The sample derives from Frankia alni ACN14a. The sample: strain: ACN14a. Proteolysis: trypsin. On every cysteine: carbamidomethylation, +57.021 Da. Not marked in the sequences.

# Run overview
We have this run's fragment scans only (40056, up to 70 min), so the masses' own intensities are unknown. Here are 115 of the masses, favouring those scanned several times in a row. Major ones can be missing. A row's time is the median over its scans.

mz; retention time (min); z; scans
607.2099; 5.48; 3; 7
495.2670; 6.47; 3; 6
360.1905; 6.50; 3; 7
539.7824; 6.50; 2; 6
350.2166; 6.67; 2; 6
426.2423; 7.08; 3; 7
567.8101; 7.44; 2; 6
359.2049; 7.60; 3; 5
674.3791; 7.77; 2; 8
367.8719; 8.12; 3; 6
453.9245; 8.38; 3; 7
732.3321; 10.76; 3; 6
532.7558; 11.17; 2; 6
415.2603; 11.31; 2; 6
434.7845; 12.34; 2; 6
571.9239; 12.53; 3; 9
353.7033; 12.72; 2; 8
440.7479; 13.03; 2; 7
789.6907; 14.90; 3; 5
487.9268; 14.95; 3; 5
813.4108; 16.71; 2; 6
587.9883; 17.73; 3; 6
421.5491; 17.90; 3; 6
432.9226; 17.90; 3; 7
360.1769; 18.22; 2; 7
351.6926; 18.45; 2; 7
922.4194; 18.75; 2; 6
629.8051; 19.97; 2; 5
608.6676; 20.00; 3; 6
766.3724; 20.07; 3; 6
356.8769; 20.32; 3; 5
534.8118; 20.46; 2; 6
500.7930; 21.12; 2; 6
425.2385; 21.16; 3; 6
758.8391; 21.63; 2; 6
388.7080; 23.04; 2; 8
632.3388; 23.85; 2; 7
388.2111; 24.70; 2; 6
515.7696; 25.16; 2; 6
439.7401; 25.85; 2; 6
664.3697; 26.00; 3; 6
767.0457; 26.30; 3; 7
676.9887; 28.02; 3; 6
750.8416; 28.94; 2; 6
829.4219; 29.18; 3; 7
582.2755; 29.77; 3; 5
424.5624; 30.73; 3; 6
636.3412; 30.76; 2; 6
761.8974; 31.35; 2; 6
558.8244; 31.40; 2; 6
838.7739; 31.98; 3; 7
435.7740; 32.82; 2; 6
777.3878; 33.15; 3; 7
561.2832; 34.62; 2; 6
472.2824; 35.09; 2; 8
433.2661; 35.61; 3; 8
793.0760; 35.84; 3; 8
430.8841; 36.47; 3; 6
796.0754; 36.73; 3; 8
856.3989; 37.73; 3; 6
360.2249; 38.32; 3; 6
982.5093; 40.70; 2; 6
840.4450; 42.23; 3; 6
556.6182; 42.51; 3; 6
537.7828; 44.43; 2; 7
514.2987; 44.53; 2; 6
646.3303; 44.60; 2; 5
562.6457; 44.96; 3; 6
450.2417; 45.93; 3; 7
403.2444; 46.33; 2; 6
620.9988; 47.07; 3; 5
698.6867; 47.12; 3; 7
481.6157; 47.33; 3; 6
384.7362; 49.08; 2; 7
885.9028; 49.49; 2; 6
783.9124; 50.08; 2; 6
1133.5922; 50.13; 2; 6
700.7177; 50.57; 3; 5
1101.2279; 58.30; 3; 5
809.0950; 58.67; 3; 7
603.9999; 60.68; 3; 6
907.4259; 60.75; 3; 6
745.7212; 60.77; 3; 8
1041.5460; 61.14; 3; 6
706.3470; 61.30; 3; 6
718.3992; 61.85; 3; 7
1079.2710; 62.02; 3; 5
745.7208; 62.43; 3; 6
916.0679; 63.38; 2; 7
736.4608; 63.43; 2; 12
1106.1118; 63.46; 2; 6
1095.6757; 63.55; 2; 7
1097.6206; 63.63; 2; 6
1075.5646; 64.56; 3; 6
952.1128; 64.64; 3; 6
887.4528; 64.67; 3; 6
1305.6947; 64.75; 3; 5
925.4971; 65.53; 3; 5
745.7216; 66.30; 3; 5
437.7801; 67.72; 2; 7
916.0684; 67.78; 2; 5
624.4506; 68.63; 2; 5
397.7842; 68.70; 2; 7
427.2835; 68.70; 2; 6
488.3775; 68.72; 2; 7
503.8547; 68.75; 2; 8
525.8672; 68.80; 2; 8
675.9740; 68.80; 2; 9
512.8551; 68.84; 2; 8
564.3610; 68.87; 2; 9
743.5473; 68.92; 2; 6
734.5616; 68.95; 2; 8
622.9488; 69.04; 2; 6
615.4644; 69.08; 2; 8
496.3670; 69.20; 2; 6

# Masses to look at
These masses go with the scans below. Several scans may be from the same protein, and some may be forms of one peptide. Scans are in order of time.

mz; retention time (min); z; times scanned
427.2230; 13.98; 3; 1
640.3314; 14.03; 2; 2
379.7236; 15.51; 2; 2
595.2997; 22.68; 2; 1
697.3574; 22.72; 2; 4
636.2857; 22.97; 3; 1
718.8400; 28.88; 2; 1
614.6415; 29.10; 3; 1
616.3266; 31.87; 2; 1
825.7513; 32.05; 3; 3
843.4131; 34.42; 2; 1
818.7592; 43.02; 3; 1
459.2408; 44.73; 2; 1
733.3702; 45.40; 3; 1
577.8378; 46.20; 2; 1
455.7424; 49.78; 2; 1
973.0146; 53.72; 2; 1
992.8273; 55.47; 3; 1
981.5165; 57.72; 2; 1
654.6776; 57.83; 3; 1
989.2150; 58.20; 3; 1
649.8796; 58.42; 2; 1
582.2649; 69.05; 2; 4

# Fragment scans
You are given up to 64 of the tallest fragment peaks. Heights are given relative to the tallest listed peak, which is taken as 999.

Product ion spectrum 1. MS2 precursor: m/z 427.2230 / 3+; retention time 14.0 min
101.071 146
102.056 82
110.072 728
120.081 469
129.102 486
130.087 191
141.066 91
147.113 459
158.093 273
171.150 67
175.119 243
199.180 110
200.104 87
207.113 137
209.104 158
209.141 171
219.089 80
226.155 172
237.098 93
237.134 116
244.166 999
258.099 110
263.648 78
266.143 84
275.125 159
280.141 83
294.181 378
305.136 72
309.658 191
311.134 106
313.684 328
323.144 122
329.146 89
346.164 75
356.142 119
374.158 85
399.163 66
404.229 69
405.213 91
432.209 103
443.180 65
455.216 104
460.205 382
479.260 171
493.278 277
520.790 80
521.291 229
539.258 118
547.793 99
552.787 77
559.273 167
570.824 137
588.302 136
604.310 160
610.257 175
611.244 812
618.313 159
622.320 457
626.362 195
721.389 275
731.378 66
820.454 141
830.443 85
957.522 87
Sequences that fit:
  NAHHVVEAQFK - very strong
From: Imidazoleglycerol-phosphate dehydratase (hisB, Q0RFU8)
Explained peaks: 147.11: y1 | 294.18: y2 | 493.28: y4 | 622.32: y5 | 721.39: y6 | 820.45: y7 | 957.52: y8 | 479.26: y8(2+) | 547.79: y9(2+) | 323.14: b3 | 460.21: b4 | 559.27: b5 | 280.14: b5(2+) | 129.10: y1-18 | 130.09: y1-17 | 404.23: y3-18 | 405.21: y3-17 | 604.31: y5-18 | 305.14: b3-18 | 443.18: b4-17 | 158.09: a2 | 432.21: a4 | 200.10: internal AQ | 209.10: internal AH | 209.14: internal HV-28 | 237.13: internal HV | 275.13: internal HH | 311.13: internal EAQ-18 | 329.15: internal EAQ | 346.16: internal AHH | 101.07: immonium Q | 102.06: immonium E | 110.07: immonium H | 120.08: immonium F

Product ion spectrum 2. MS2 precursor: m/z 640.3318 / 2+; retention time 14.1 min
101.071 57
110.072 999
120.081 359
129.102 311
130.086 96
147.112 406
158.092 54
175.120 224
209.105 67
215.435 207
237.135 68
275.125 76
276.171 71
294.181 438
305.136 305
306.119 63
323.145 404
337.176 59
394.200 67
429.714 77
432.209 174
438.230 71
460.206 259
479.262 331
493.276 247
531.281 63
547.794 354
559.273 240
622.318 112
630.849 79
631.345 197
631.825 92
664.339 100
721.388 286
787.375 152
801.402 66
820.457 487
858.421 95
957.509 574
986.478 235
The same neutral mass as scan 1, at another charge and at about the same time. Recurring here: scan 1's y2, y4, y5, y6, y7, y8, y8(2+) and y9(2+).
Sequences that fit:
  NAHHVVEAQFK - very strong
From: Imidazoleglycerol-phosphate dehydratase (hisB, Q0RFU8)
Explained peaks: 147.11: y1 | 294.18: y2 | 493.28: y4 | 622.32: y5 | 721.39: y6 | 820.46: y7 | 957.51: y8 | 479.26: y8(2+) | 547.79: y9(2+) | 323.15: b3 | 460.21: b4 | 559.27: b5 | 787.38: b7 | 394.20: b7(2+) | 858.42: b8 | 429.71: b8(2+) | 986.48: b9 | 129.10: y1-18 | 130.09: y1-17 | 276.17: y2-18 | 305.14: b3-18 | 306.12: b3-17 | 158.09: a2 | 432.21: a4 | 531.28: a5 | 631.83: precursor-17(2+) | 209.11: internal AH | 237.14: internal HV | 275.13: internal HH | 101.07: immonium Q | 110.07: immonium H | 120.08: immonium F

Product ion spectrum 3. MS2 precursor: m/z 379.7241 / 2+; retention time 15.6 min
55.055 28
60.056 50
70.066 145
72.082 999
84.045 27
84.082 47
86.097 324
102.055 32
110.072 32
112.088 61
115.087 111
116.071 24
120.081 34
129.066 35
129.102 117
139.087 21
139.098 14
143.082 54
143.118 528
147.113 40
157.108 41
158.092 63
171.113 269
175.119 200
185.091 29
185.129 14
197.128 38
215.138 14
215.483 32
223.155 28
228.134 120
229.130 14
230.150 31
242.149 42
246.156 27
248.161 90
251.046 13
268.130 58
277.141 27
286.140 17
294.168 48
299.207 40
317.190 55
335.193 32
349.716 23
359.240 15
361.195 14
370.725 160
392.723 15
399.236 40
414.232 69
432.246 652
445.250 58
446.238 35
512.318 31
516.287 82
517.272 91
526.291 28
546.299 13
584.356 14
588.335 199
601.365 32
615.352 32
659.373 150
Sequences that fit:
  VAGVPSTK - very strong
From: Imidazoleglycerol-phosphate dehydratase (hisB, Q0RFU8)
Explained peaks: 147.11: y1 | 248.16: y2 | 335.19: y3 | 432.25: y4 | 588.34: y6 | 659.37: y7 | 171.11: b2 | 228.13: b3 | 129.10: y1-18 | 230.15: y2-18 | 414.23: y4-18 | 143.12: a2 | 129.07: internal AG | 185.09: internal PS | 197.13: internal VP | 268.13: internal PST-18 | 286.14: internal PST | 70.07: immonium P | 72.08: immonium V | 84.08: immonium K-17

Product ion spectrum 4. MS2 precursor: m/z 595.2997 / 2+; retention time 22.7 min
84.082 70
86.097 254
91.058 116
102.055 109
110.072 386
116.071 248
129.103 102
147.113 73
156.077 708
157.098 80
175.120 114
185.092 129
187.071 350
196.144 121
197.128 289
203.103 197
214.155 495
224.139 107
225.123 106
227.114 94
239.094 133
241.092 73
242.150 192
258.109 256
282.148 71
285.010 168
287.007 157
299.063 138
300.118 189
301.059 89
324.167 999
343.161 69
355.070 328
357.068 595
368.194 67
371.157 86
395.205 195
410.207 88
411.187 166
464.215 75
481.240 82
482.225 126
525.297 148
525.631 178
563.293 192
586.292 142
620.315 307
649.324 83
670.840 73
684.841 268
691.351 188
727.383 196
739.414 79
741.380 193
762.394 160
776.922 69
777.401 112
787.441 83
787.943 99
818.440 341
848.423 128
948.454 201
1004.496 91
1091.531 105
Sequences that fit:
  QLGEAAGPAAPAH - very strong
From: DUF5130 domain-containing protein (FRAAL1854, Q0RPM6)
Explained peaks: 156.08: y1 | 227.11: y2 | 324.17: y3 | 395.21: y4 | 563.29: y6 | 282.15: y6(2+) | 620.32: y7 | 691.35: y8 | 762.39: y9 | 948.45: y11 | 242.15: b2 | 224.14: b2-18 | 225.12: b2-17 | 410.21: b4-18 | 411.19: b4-17 | 481.24: b5-18 | 482.23: b5-17 | 848.42: b10-18 | 214.16: a2 | 586.29: precursor-18(2+) | 187.07: internal GE | 258.11: internal GEA | 86.10: immonium L/I | 102.06: immonium E | 110.07: immonium H

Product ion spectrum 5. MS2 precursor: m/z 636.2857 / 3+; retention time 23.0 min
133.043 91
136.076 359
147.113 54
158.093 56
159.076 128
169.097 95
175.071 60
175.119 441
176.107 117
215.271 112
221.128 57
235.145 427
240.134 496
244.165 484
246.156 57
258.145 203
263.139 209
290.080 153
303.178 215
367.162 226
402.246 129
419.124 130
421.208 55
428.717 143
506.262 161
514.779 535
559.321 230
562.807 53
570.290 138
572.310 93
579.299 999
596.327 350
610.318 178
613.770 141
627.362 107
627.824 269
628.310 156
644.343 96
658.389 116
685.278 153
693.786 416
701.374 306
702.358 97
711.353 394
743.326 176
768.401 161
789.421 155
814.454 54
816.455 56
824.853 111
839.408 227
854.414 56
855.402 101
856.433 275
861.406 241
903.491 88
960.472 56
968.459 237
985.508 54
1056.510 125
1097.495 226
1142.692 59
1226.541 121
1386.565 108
Sequences that fit: no reliable match
Part of the spectrum fits: ASVYVCEEEQDGHVQR (3+, m/z 635.95): 159.08: b2 | 175.12: y1 | 258.15: b3 | 303.18: y2 | 402.25: y3 | 421.21: b4 | 596.33: y5 | 711.35: y6 | 839.41: y7 | 968.46: y8 | 1097.50: y9 | 1226.54: y10 | 1386.57: y11

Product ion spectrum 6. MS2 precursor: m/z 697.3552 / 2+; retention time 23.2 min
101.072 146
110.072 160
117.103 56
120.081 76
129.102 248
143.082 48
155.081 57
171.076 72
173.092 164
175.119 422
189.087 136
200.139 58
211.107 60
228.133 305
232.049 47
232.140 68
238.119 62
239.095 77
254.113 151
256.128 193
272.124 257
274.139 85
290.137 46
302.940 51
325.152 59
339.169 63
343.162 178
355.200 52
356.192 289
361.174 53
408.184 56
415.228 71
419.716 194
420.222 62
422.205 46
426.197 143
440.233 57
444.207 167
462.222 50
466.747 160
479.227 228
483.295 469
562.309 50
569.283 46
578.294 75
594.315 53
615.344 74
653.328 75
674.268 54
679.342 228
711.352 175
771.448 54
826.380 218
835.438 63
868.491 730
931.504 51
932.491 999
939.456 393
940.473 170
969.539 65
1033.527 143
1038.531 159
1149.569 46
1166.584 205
Sequences that fit:
  TSTATPGVTVGAM[+15.9949]GK - very strong
From: Arginine biosynthesis bifunctional protein ArgJ (argJ, Q0RFA7)
Explained peaks: 422.21: y4 | 479.23: y5 | 578.29: y6 | 679.34: y7 | 835.44: y9 | 932.49: y10 | 466.75: y10(2+) | 1033.53: y11 | 189.09: b2 | 290.14: b3 | 361.17: b4 | 462.22: b5 | 129.10: y1-18 | 415.23: y5-64 | 615.34: y7-64 | 868.49: y10-64 | 969.54: y11-64 | 594.32: y13-18(2+) | 171.08: b2-18 | 272.12: b3-18 | 343.16: b4-18 | 444.21: b5-18 | 228.13: internal VGA | 238.12: internal TPG-18 | 256.13: internal TPG | 274.14: internal TAT | 355.20: internal TPGV

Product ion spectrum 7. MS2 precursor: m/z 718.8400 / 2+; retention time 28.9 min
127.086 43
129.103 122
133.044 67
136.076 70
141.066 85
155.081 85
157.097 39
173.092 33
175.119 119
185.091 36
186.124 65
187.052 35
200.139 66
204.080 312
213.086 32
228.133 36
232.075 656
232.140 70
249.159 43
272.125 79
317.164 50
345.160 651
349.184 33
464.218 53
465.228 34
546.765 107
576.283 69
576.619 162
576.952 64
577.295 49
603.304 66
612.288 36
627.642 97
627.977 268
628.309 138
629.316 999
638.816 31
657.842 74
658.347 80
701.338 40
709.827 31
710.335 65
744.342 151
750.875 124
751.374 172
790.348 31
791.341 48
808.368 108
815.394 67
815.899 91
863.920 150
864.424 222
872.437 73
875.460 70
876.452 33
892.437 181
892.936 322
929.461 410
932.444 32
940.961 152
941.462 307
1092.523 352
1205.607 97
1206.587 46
Sequences that fit:
  CALYGKDPNWGR - very strong
From: Arginine biosynthesis bifunctional protein ArgJ (argJ, Q0RFA7)
Explained peaks: 175.12: y1 | 232.14: y2 | 629.32: y5 | 744.34: y6 | 872.44: y7 | 929.46: y8 | 465.23: y8(2+) | 1092.52: y9 | 546.77: y9(2+) | 1205.61: y10 | 603.30: y10(2+) | 232.08: b2 | 345.16: b3 | 808.37: b7 | 612.29: y5-17 | 790.35: b7-18 | 791.34: b7-17 | 133.04: a1 | 204.08: a2 | 317.16: a3 | 185.09: internal DP-28 | 186.12: internal GK | 213.09: internal DP | 464.22: internal YGKD | 136.08: immonium Y

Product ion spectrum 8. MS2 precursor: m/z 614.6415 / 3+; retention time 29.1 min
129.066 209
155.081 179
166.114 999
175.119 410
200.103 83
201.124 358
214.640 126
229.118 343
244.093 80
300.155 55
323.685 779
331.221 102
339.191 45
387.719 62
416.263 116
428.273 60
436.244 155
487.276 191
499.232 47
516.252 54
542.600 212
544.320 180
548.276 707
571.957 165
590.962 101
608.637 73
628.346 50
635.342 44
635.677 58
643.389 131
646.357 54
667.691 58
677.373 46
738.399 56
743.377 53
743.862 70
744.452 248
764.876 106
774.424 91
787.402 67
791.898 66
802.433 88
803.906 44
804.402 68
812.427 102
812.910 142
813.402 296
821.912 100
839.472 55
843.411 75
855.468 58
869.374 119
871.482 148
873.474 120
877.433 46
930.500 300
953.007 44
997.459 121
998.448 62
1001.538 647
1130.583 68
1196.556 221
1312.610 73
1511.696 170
Sequences that fit:
  AGAPGEDRDLVDLSDRR - strong
From: Arginine biosynthesis bifunctional protein ArgJ (argJ, Q0RFA7)
Explained peaks: 175.12: y1 | 331.22: y2 | 166.11: y2(2+) | 646.36: y5 | 323.69: y5(2+) | 487.28: y8(2+) | 821.91: y14(2+) | 548.28: y14(3+) | 571.96: y15(3+) | 590.96: y16(3+) | 129.07: b2 | 200.10: b3 | 869.37: b9 | 1196.56: b12 | 1511.70: b15 | 516.25: y4-17 | 743.38: y6-18 | 764.88: y13-17(2+) | 812.91: y14-18(2+) | 813.40: y14-17(2+) | 877.43: y16-17(2+) | 608.64: precursor-18(3+) | 155.08: internal PG | 201.12: internal LS | 229.12: internal DL

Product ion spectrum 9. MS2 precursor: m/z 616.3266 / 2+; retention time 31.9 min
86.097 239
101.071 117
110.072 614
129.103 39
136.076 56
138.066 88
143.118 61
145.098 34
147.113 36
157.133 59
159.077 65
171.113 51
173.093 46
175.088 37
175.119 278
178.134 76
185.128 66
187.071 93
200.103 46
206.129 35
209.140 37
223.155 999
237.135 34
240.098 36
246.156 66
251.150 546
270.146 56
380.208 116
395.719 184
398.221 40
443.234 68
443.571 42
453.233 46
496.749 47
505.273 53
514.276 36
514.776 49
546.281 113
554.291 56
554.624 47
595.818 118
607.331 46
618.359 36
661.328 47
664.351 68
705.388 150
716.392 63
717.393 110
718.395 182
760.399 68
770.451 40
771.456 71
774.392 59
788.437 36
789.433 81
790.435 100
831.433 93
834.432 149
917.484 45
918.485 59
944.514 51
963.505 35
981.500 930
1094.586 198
Sequences that fit:
  HIFESITASAR - very strong
From: Imidazoleglycerol-phosphate dehydratase (hisB, Q0RFU8)
Explained peaks: 175.12: y1 | 246.16: y2 | 505.27: y5 | 618.36: y6 | 705.39: y7 | 834.43: y8 | 981.50: y9 | 1094.59: y10 | 251.15: b2 | 398.22: b3 | 380.21: b3-18 | 223.16: a2 | 145.10: internal TA-28 | 159.08: internal AS | 173.09: internal TA | 86.10: immonium L/I | 110.07: immonium H
Probable second peptide in the scan: TSVLAVENTAAR (2+, m/z 616.34): 661.33: y6 | 760.40: y7 | 831.43: y8 | 944.51: y9

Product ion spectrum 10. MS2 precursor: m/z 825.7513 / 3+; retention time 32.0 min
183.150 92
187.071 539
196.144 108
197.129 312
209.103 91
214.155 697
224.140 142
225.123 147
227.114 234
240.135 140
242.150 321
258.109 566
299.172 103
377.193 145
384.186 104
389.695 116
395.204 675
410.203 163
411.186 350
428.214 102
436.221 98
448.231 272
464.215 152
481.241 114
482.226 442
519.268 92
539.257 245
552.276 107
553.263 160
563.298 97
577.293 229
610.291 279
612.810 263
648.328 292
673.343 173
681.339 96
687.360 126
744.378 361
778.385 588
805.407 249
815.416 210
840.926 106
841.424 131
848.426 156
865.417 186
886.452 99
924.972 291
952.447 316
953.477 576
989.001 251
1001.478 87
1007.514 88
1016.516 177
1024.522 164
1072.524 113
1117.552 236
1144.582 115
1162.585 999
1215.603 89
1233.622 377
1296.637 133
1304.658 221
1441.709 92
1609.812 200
Relative to scan 4, the neutral mass is about 1285.65 Da heavier. Recurring here: that scan's b2 and y2. Moved by the same mass, divided by the ion's charge: that scan's y1 to 1441.71 (y16 here), y3 to 1609.81 (y18 here), y6(2+) to 924.97 (y21(2+) here).
Sequences that fit:
  QLGEAAGPAAPAHAAPISSPAAGSPAAH - very strong
From: DUF5130 domain-containing protein (FRAAL1854, Q0RPM6)
Explained peaks: 227.11: y2 | 395.20: y4 | 539.26: y6 | 610.29: y7 | 778.39: y9 | 389.70: y9(2+) | 865.42: y10 | 952.45: y11 | 1162.59: y13 | 1233.62: y14 | 1304.66: y15 | 1441.71: y16 | 1609.81: y18 | 805.41: y18(2+) | 840.93: y19(2+) | 924.97: y21(2+) | 953.48: y22(2+) | 989.00: y23(2+) | 1024.52: y24(2+) | 1117.55: y26(2+) | 242.15: b2 | 299.17: b3 | 428.21: b4 | 209.10: y2-18 | 377.19: y4-18 | 1144.58: y13-18 | 1215.60: y14-18 | 224.14: b2-18 | 225.12: b2-17 | 410.20: b4-18 | 411.19: b4-17 | 481.24: b5-18 | 552.28: b6-18 | 553.26: b6-17 | 848.43: b10-18 | 1016.52: b12-18 | 577.29: b13-18(2+) | 612.81: b14-18(2+) | 1296.64: b15-17 | 648.33: b15-18(2+) | 214.16: a2 | 187.07: internal GE | 240.14: internal PAA | 258.11: internal GEA | 384.19: internal PAAGS | 448.23: internal PAHAA | 841.42: y19(2+) M+1

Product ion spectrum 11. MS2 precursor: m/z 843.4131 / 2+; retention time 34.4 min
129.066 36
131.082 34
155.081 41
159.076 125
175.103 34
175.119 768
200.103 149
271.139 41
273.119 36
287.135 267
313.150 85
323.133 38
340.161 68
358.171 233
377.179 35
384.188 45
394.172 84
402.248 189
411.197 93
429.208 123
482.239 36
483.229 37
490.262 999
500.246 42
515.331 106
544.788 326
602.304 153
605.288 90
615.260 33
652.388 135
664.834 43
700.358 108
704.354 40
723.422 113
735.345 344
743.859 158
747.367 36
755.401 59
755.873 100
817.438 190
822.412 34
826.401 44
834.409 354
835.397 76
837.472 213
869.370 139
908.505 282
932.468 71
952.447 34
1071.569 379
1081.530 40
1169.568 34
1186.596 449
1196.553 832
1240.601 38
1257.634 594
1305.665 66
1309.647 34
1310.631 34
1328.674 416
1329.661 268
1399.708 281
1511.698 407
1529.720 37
Relative to scan 8, the neutral mass is about 156.09 Da lighter. The peaks in common include scan 8's b2, b3, b9, b12, b15 and y1. Shifted by that mass, divided by the ion's charge: scan 8's y5 to 490.26 (y4 here), y14(2+) to 743.86 (y13(2+) here).
Sequences that fit:
  AGAPGEDRDLVDLSDR - strong
From: Arginine biosynthesis bifunctional protein ArgJ (argJ, Q0RFA7)
Explained peaks: 175.12: y1 | 377.18: y3 | 490.26: y4 | 605.29: y5 | 704.35: y6 | 817.44: y7 | 932.47: y8 | 544.79: y9(2+) | 602.30: y10(2+) | 743.86: y13(2+) | 129.07: b2 | 200.10: b3 | 869.37: b9 | 1081.53: b11 | 1196.55: b12 | 1309.65: b13 | 1511.70: b15 | 273.12: y2-17 | 735.35: y13-17(2+) | 834.41: precursor-18(2+) | 155.08: internal PG
Probable second peptide in the scan: SAQAAADYANAHLGGLR (2+, m/z 843.43): 159.08: b2 | 287.14: b3 | 358.17: b4 | 402.25: y4 | 429.21: b5 | 500.25: b6 | 515.33: y5 | 652.39: y6 | 723.42: y7 | 837.47: y8 | 908.51: y9 | 1071.57: y10 | 1186.60: y11 | 1257.63: y12 | 1328.67: y13 | 1399.71: y14

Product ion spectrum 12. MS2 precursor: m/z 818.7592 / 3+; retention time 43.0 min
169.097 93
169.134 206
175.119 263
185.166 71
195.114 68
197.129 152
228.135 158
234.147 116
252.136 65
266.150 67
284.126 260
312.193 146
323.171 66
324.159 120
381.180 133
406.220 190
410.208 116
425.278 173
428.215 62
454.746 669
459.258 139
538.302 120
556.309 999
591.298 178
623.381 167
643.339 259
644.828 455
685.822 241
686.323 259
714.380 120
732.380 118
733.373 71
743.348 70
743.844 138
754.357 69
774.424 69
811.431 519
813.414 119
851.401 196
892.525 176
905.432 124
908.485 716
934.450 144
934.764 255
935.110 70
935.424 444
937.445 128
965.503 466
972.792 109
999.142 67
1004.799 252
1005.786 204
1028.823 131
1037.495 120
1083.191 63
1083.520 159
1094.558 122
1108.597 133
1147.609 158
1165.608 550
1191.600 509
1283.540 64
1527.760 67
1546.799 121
Sequences that fit: not identified

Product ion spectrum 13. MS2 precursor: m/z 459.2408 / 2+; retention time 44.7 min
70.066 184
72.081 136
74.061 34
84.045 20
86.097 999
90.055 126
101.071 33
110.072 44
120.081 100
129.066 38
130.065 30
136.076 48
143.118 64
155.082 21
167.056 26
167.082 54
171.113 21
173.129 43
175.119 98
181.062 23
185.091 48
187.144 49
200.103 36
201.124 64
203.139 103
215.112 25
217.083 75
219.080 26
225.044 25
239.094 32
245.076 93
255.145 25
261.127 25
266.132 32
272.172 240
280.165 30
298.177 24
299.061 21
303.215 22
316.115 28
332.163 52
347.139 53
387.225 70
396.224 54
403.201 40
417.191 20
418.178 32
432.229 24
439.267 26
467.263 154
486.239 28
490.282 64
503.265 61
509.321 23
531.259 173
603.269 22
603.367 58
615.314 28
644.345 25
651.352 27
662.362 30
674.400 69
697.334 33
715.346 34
Sequences that fit:
  GAAM[+15.9949]LAPSLA - very strong
From: Arginine biosynthesis bifunctional protein ArgJ (argJ, Q0RFA7)
Explained peaks: 90.06: y1 | 203.14: y2 | 387.23: y4 | 129.07: b2 | 200.10: b3 | 347.14: b4 | 531.26: b6 | 715.35: b8 | 396.22: b5-64 | 467.26: b6-64 | 651.35: b8-64 | 697.33: b8-18 | 101.07: a2 | 503.27: a6 | 167.08: internal PS-18 | 173.13: internal SL-28 | 185.09: internal PS | 201.12: internal SL | 219.08: internal AM[+15.9949] | 261.13: internal M[+15.9949]L | 280.17: internal PSL-18 | 298.18: internal PSL | 332.16: internal AM[+15.9949]L | 403.20: internal AAM[+15.9949]L | 70.07: immonium P | 86.10: immonium L/I

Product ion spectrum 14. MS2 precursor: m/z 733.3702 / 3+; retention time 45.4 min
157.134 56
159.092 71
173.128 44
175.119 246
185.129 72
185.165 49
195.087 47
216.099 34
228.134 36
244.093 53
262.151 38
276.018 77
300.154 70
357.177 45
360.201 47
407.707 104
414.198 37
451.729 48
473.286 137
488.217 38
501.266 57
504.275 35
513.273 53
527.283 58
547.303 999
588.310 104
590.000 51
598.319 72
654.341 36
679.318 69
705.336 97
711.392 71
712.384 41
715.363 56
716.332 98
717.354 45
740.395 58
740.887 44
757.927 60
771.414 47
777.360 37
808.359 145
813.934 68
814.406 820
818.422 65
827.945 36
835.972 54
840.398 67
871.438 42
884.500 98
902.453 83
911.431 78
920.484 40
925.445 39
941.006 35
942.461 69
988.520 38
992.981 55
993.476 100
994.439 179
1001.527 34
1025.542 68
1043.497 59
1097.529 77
Sequences that fit:
  LADAGVALAATSNTQPEDLGAGR - very strong
From: ATP/GTP-binding integral membrane protein (FRAAL2114, Q0RNX3)
Explained peaks: 175.12: y1 | 360.20: y4 | 473.29: y5 | 588.31: y6 | 717.35: y7 | 814.41: y8 | 407.71: y8(2+) | 942.46: y9 | 1043.50: y10 | 185.13: b2 | 300.15: b3 | 527.28: b6 | 598.32: b7 | 711.39: b8 | 925.45: y9-17 | 157.13: a2 | 228.13: internal AGV | 244.09: internal DAG | 357.18: internal DLGA

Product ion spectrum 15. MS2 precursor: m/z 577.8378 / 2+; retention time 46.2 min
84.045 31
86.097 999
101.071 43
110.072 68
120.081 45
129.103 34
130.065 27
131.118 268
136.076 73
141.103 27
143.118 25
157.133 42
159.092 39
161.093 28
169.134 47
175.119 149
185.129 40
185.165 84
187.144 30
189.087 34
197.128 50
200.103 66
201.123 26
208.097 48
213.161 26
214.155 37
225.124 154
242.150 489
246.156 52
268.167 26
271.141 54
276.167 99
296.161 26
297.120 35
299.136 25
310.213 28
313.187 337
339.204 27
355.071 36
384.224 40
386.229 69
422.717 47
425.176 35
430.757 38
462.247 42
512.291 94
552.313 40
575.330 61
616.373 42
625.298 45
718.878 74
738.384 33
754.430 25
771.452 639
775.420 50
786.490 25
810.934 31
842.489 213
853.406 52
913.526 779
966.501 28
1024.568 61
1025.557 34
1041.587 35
Sequences that fit:
  IQAAPVLWTR - very strong
From: Arginine biosynthesis bifunctional protein ArgJ (argJ, Q0RFA7)
Explained peaks: 175.12: y1 | 276.17: y2 | 462.25: y3 | 575.33: y4 | 771.45: y6 | 386.23: y6(2+) | 842.49: y7 | 913.53: y8 | 1041.59: y9 | 242.15: b2 | 313.19: b3 | 384.22: b4 | 754.43: y6-17 | 512.29: y9-18(2+) | 225.12: b2-17 | 296.16: b3-17 | 214.16: a2 | 169.13: internal PV-28 | 185.17: internal VL-28 | 197.13: internal PV | 200.10: internal QA | 213.16: internal VL | 268.17: internal APV | 271.14: internal QAA | 310.21: internal PVL | 339.20: internal AAPV | 84.05: immonium Q-17 | 86.10: immonium L/I | 101.07: immonium Q | 159.09: immonium W

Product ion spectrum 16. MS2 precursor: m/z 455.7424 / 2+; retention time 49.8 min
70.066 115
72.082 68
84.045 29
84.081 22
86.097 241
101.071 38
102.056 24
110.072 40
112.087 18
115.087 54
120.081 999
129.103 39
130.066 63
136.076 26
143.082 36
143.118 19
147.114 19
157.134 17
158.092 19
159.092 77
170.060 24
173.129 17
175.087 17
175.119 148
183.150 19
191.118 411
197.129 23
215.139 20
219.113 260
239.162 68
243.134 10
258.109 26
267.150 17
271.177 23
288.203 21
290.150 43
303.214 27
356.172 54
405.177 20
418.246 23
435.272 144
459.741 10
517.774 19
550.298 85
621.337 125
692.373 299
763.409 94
Sequences that fit:
  FAAADFLR - very strong
From: ATP/GTP-binding integral membrane protein (FRAAL2114, Q0RNX3)
Explained peaks: 175.12: y1 | 288.20: y2 | 435.27: y3 | 550.30: y4 | 621.34: y5 | 692.37: y6 | 763.41: y7 | 219.11: b2 | 290.15: b3 | 158.09: y1-17 | 271.18: y2-17 | 418.25: y3-17 | 191.12: a2 | 115.09: internal AA-28 | 143.08: internal AA | 258.11: internal AAD | 405.18: internal AADF | 86.10: immonium L/I | 112.09: immonium R-17 | 120.08: immonium F

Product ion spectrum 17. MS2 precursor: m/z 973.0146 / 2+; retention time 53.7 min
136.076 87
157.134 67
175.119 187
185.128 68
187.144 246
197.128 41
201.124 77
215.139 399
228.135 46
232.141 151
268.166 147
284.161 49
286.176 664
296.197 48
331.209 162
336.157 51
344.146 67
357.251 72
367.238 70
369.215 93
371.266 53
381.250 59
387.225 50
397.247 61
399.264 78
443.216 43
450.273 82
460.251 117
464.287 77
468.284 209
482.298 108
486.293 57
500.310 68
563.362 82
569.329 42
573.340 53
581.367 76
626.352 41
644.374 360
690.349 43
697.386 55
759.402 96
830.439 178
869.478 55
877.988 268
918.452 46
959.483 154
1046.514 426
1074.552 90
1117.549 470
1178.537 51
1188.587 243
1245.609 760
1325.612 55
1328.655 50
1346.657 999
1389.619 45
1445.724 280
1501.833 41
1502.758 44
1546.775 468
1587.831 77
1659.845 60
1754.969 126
Sequences that fit:
  TIAITVTGAASEADALEVGR - very strong
From: Arginine biosynthesis bifunctional protein ArgJ (argJ, Q0RFA7)
Explained peaks: 175.12: y1 | 232.14: y2 | 331.21: y3 | 460.25: y4 | 573.34: y5 | 644.37: y6 | 759.40: y7 | 830.44: y8 | 959.48: y9 | 1046.51: y10 | 1117.55: y11 | 1188.59: y12 | 1245.61: y13 | 1346.66: y14 | 1445.72: y15 | 1546.78: y16 | 1659.85: y17 | 215.14: b2 | 286.18: b3 | 399.26: b4 | 500.31: b5 | 1328.66: y14-18 | 197.13: b2-18 | 268.17: b3-18 | 381.25: b4-18 | 482.30: b5-18 | 581.37: b6-18 | 187.14: a2 | 371.27: a4 | 157.13: internal IA-28 | 185.13: internal IA | 201.12: internal TV

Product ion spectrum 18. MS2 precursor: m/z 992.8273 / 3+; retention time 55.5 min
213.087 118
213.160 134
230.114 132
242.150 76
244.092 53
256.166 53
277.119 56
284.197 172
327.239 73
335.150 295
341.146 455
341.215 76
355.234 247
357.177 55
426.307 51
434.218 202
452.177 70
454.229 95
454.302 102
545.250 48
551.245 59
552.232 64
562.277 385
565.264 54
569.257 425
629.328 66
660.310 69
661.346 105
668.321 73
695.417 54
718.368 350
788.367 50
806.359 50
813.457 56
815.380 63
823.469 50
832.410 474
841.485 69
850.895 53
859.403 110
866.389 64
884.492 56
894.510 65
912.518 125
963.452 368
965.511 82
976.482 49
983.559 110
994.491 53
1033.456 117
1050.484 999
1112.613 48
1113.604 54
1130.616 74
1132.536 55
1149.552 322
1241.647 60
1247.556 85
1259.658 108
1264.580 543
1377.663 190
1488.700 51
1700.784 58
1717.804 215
Sequences that fit:
  VLAAVGTTQAAFEPDQLDVSMNGVQVCR - very strong
From: Arginine biosynthesis bifunctional protein ArgJ (argJ, Q0RFA7)
Explained peaks: 335.15: y2 | 434.22: y3 | 562.28: y4 | 661.35: y5 | 718.37: y6 | 832.41: y7 | 963.45: y8 | 1050.48: y9 | 1149.55: y10 | 1264.58: y11 | 1377.66: y12 | 1717.80: y15 | 859.40: y15(2+) | 1132.54: y20(2+) | 213.16: b2 | 284.20: b3 | 355.23: b4 | 454.30: b5 | 841.49: b9 | 912.52: b10 | 983.56: b11 | 1130.62: b12 | 1259.66: b13 | 545.25: y4-17 | 815.38: y7-17 | 1033.46: y9-17 | 1247.56: y11-17 | 1488.70: y13-17 | 1700.78: y15-17 | 850.90: y15-17(2+) | 823.47: b9-18 | 894.51: b10-18 | 1112.61: b12-18 | 1113.60: b12-17 | 1241.65: b13-18 | 327.24: a4 | 426.31: a5 | 213.09: internal PD | 230.11: internal TQ | 242.15: internal QL | 244.09: internal DQ | 256.17: internal LAA | 277.12: internal FE | 341.15: internal PDQ | 357.18: internal DQL | 454.23: internal PDQL | 569.26: internal PDQLD | 668.32: internal PDQLDV

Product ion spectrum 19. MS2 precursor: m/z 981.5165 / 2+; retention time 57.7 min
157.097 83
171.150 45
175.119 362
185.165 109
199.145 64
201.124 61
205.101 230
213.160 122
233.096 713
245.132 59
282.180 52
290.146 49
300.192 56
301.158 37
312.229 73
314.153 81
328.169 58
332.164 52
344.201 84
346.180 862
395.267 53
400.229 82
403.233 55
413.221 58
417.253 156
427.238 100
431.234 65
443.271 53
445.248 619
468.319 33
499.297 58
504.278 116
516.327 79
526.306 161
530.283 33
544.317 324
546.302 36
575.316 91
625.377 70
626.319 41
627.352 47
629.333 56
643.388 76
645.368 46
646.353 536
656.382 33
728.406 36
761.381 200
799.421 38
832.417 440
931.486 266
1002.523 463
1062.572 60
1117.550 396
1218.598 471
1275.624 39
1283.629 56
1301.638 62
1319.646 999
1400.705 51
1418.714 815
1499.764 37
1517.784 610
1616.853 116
Sequences that fit:
  TMLVVVTTDAVADAATLDR - very strong
From: Arginine biosynthesis bifunctional protein ArgJ (argJ, Q0RFA7)
Explained peaks: 175.12: y1 | 290.15: y2 | 403.23: y3 | 504.28: y4 | 575.32: y5 | 646.35: y6 | 761.38: y7 | 832.42: y8 | 931.49: y9 | 1002.52: y10 | 1117.55: y11 | 1218.60: y12 | 1319.65: y13 | 1418.71: y14 | 1517.78: y15 | 1616.85: y16 | 233.10: b2 | 346.18: b3 | 445.25: b4 | 544.32: b5 | 643.39: b6 | 629.33: y6-17 | 1301.64: y13-18 | 1400.71: y14-18 | 1499.76: y15-18 | 328.17: b3-18 | 427.24: b4-18 | 526.31: b5-18 | 625.38: b6-18 | 205.10: a2 | 417.25: a4 | 171.15: internal VV-28 | 185.17: internal LV-28 | 199.15: internal VV | 201.12: internal VT | 213.16: internal LV | 245.13: internal ML | 282.18: internal VVT-18 | 300.19: internal VVT | 312.23: internal LVV | 344.20: internal MLV | 443.27: internal MLVV

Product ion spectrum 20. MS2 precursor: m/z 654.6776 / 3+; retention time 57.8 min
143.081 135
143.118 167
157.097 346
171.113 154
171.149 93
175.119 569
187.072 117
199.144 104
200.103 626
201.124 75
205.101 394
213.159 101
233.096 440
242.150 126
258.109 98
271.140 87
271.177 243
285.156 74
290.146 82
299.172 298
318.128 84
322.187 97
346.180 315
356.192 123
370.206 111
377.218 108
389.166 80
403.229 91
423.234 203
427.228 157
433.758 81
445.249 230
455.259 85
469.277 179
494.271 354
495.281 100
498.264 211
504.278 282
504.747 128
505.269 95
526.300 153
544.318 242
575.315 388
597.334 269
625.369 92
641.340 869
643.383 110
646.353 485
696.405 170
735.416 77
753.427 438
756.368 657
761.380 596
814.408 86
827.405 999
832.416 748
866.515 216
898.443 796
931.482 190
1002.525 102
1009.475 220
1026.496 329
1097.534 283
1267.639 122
Same neutral mass as scan 19, at another charge and at about the same time. Shared peaks include scan 19's y3, y4, y5, y6, y7, y8, y9 and y10.
Sequences that fit:
  TMLVVVTTDAVADAATLDR - very strong
From: Arginine biosynthesis bifunctional protein ArgJ (argJ, Q0RFA7)
Explained peaks: 175.12: y1 | 290.15: y2 | 403.23: y3 | 504.28: y4 | 575.32: y5 | 646.35: y6 | 761.38: y7 | 832.42: y8 | 931.48: y9 | 1002.53: y10 | 233.10: b2 | 346.18: b3 | 445.25: b4 | 544.32: b5 | 643.38: b6 | 814.41: y8-18 | 625.37: b6-18 | 205.10: a2 | 242.15: internal AVA | 258.11: internal ADA | 318.13: internal TTD | 389.17: internal TTDA

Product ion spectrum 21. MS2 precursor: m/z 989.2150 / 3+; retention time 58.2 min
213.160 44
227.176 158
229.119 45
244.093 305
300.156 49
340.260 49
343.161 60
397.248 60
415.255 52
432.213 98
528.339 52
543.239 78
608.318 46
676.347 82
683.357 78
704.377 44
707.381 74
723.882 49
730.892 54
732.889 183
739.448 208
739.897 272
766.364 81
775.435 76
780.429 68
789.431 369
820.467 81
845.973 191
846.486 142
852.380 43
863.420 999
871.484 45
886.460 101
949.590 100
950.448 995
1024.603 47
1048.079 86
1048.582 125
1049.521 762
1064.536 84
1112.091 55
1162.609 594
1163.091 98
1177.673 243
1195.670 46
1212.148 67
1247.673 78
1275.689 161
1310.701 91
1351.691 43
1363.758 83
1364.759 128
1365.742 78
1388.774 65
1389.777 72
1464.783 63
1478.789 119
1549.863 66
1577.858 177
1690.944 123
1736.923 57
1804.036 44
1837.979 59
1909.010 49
Sequences that fit:
  ILSTLVEDPARDPAVLILVSPGQCFVR - very strong
From: DUF5130 domain-containing protein (FRAAL1854, Q0RPM6)
Explained peaks: 766.36: y6 | 863.42: y7 | 432.21: y7(2+) | 950.45: y8 | 1049.52: y9 | 1162.61: y10 | 1275.69: y11 | 1388.77: y12 | 1048.08: y19(2+) | 227.18: b2 | 415.26: b4 | 528.34: b5 | 871.48: b8 | 1195.67: b11 | 1310.70: b12 | 704.38: b13(2+) | 1478.79: b14 | 739.90: b14(2+) | 1577.86: b15 | 789.43: b15(2+) | 1690.94: b16 | 845.97: b16(2+) | 1804.04: b17 | 397.25: b4-18 | 730.89: b14-18(2+) | 780.43: b15-18(2+) | 1549.86: a15 | 213.16: internal LV | 229.12: internal VE | 340.26: internal LIL | 608.32: internal PARDPA | 1048.58: y19(2+) M+1 | 1389.78: y12 M+1

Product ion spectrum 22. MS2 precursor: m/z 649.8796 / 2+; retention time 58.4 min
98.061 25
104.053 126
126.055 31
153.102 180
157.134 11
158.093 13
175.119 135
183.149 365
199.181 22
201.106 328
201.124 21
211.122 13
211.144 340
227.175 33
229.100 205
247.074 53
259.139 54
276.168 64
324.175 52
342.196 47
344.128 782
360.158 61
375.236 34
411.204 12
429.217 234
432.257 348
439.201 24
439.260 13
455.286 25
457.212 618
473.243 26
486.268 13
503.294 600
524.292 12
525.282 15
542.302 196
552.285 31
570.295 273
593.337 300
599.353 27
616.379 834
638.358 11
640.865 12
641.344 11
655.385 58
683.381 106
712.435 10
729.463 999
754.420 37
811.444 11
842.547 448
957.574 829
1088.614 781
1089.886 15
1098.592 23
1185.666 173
Sequences that fit:
  LPMDILLAGVTR - very strong
From: Arginine biosynthesis bifunctional protein ArgJ (argJ, Q0RFA7)
Explained peaks: 175.12: y1 | 276.17: y2 | 375.24: y3 | 432.26: y4 | 503.29: y5 | 616.38: y6 | 729.46: y7 | 842.55: y8 | 957.57: y9 | 1088.61: y10 | 1185.67: y11 | 593.34: y11(2+) | 211.14: b2 | 457.21: b4 | 570.30: b5 | 683.38: b6 | 158.09: y1-17 | 259.14: y2-17 | 486.27: y5-17 | 599.35: y6-17 | 712.44: y7-17 | 324.18: b3-18 | 439.20: b4-18 | 552.29: b5-18 | 183.15: a2 | 429.22: a4 | 542.30: a5 | 655.39: a6 | 199.18: internal IL-28 | 201.11: internal PM-28 | 201.12: internal VT | 227.18: internal IL | 229.10: internal PM | 247.07: internal MD | 344.13: internal PMD | 360.16: internal MDI | 455.29: internal DILL | 473.24: internal MDIL | 104.05: immonium M

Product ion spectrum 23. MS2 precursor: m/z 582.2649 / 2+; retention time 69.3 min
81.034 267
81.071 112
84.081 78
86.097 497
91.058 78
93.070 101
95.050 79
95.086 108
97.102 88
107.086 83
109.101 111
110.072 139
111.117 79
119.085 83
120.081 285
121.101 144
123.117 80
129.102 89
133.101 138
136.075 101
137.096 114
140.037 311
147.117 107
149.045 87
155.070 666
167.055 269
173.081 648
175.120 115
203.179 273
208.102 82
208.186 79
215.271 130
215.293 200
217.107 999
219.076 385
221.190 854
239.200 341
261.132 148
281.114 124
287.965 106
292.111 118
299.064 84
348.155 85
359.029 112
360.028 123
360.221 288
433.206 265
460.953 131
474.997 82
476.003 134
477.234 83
Sequences that fit: no peptide assigned

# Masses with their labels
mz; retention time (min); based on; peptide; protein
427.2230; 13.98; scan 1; NAHHVVEAQFK; hisB
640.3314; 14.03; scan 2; NAHHVVEAQFK; hisB
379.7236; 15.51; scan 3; VAGVPSTK; hisB
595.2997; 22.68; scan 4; QLGEAAGPAAPAH; DUF5130 domain-containing protein (Q0RPM6)
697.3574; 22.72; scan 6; TSTATPGVTVGAM[+15.9949]GK; argJ
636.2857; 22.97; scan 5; unknown; -
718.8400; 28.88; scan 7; CALYGKDPNWGR; argJ
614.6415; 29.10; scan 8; AGAPGEDRDLVDLSDRR; argJ
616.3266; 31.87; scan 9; HIFESITASAR; hisB
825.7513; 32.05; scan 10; QLGEAAGPAAPAHAAPISSPAAGSPAAH; DUF5130 domain-containing protein (Q0RPM6)
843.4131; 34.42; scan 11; AGAPGEDRDLVDLSDR; argJ
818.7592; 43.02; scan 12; unknown; -
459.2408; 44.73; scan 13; GAAM[+15.9949]LAPSLA; argJ
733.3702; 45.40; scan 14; LADAGVALAATSNTQPEDLGAGR; ATP/GTP-binding integral membrane protein (Q0RNX3)
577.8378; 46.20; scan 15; IQAAPVLWTR; argJ
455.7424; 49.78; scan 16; FAAADFLR; ATP/GTP-binding integral membrane protein (Q0RNX3)
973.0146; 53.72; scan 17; TIAITVTGAASEADALEVGR; argJ
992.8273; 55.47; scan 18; VLAAVGTTQAAFEPDQLDVSMNGVQVCR; argJ
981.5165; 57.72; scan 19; TMLVVVTTDAVADAATLDR; argJ
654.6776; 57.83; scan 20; TMLVVVTTDAVADAATLDR; argJ
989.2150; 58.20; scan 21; ILSTLVEDPARDPAVLILVSPGQCFVR; DUF5130 domain-containing protein (Q0RPM6)
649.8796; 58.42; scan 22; LPMDILLAGVTR; argJ
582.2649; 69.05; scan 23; unknown; -

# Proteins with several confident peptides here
- Scans 1, 2, 3 and 9: 3 peptides of Imidazoleglycerol-phosphate dehydratase (hisB, Q0RFU8). These scans cover residues 137-147, 159-169 and 185-192 of its 195 residues.
- Scans 4, 10 and 21: 3 peptides of DUF5130 domain-containing protein (FRAAL1854, Q0RPM6). These scans cover residues 48-74 and 116-143 of its 143 residues.
- Scans 6, 7, 8, 11, 13, 15, 17, 18, 19, 20 and 22: 10 peptides of Arginine biosynthesis bifunctional protein ArgJ (argJ, Q0RFA7). These scans cover residues 47-56, 116-127, 157-200, 267-286 and 296-352 of its 386 residues.
- Scans 14 and 16: 2 peptides of ATP/GTP-binding integral membrane protein (FRAAL2114, Q0RNX3). These scans cover residues 181-211 of its 363 residues.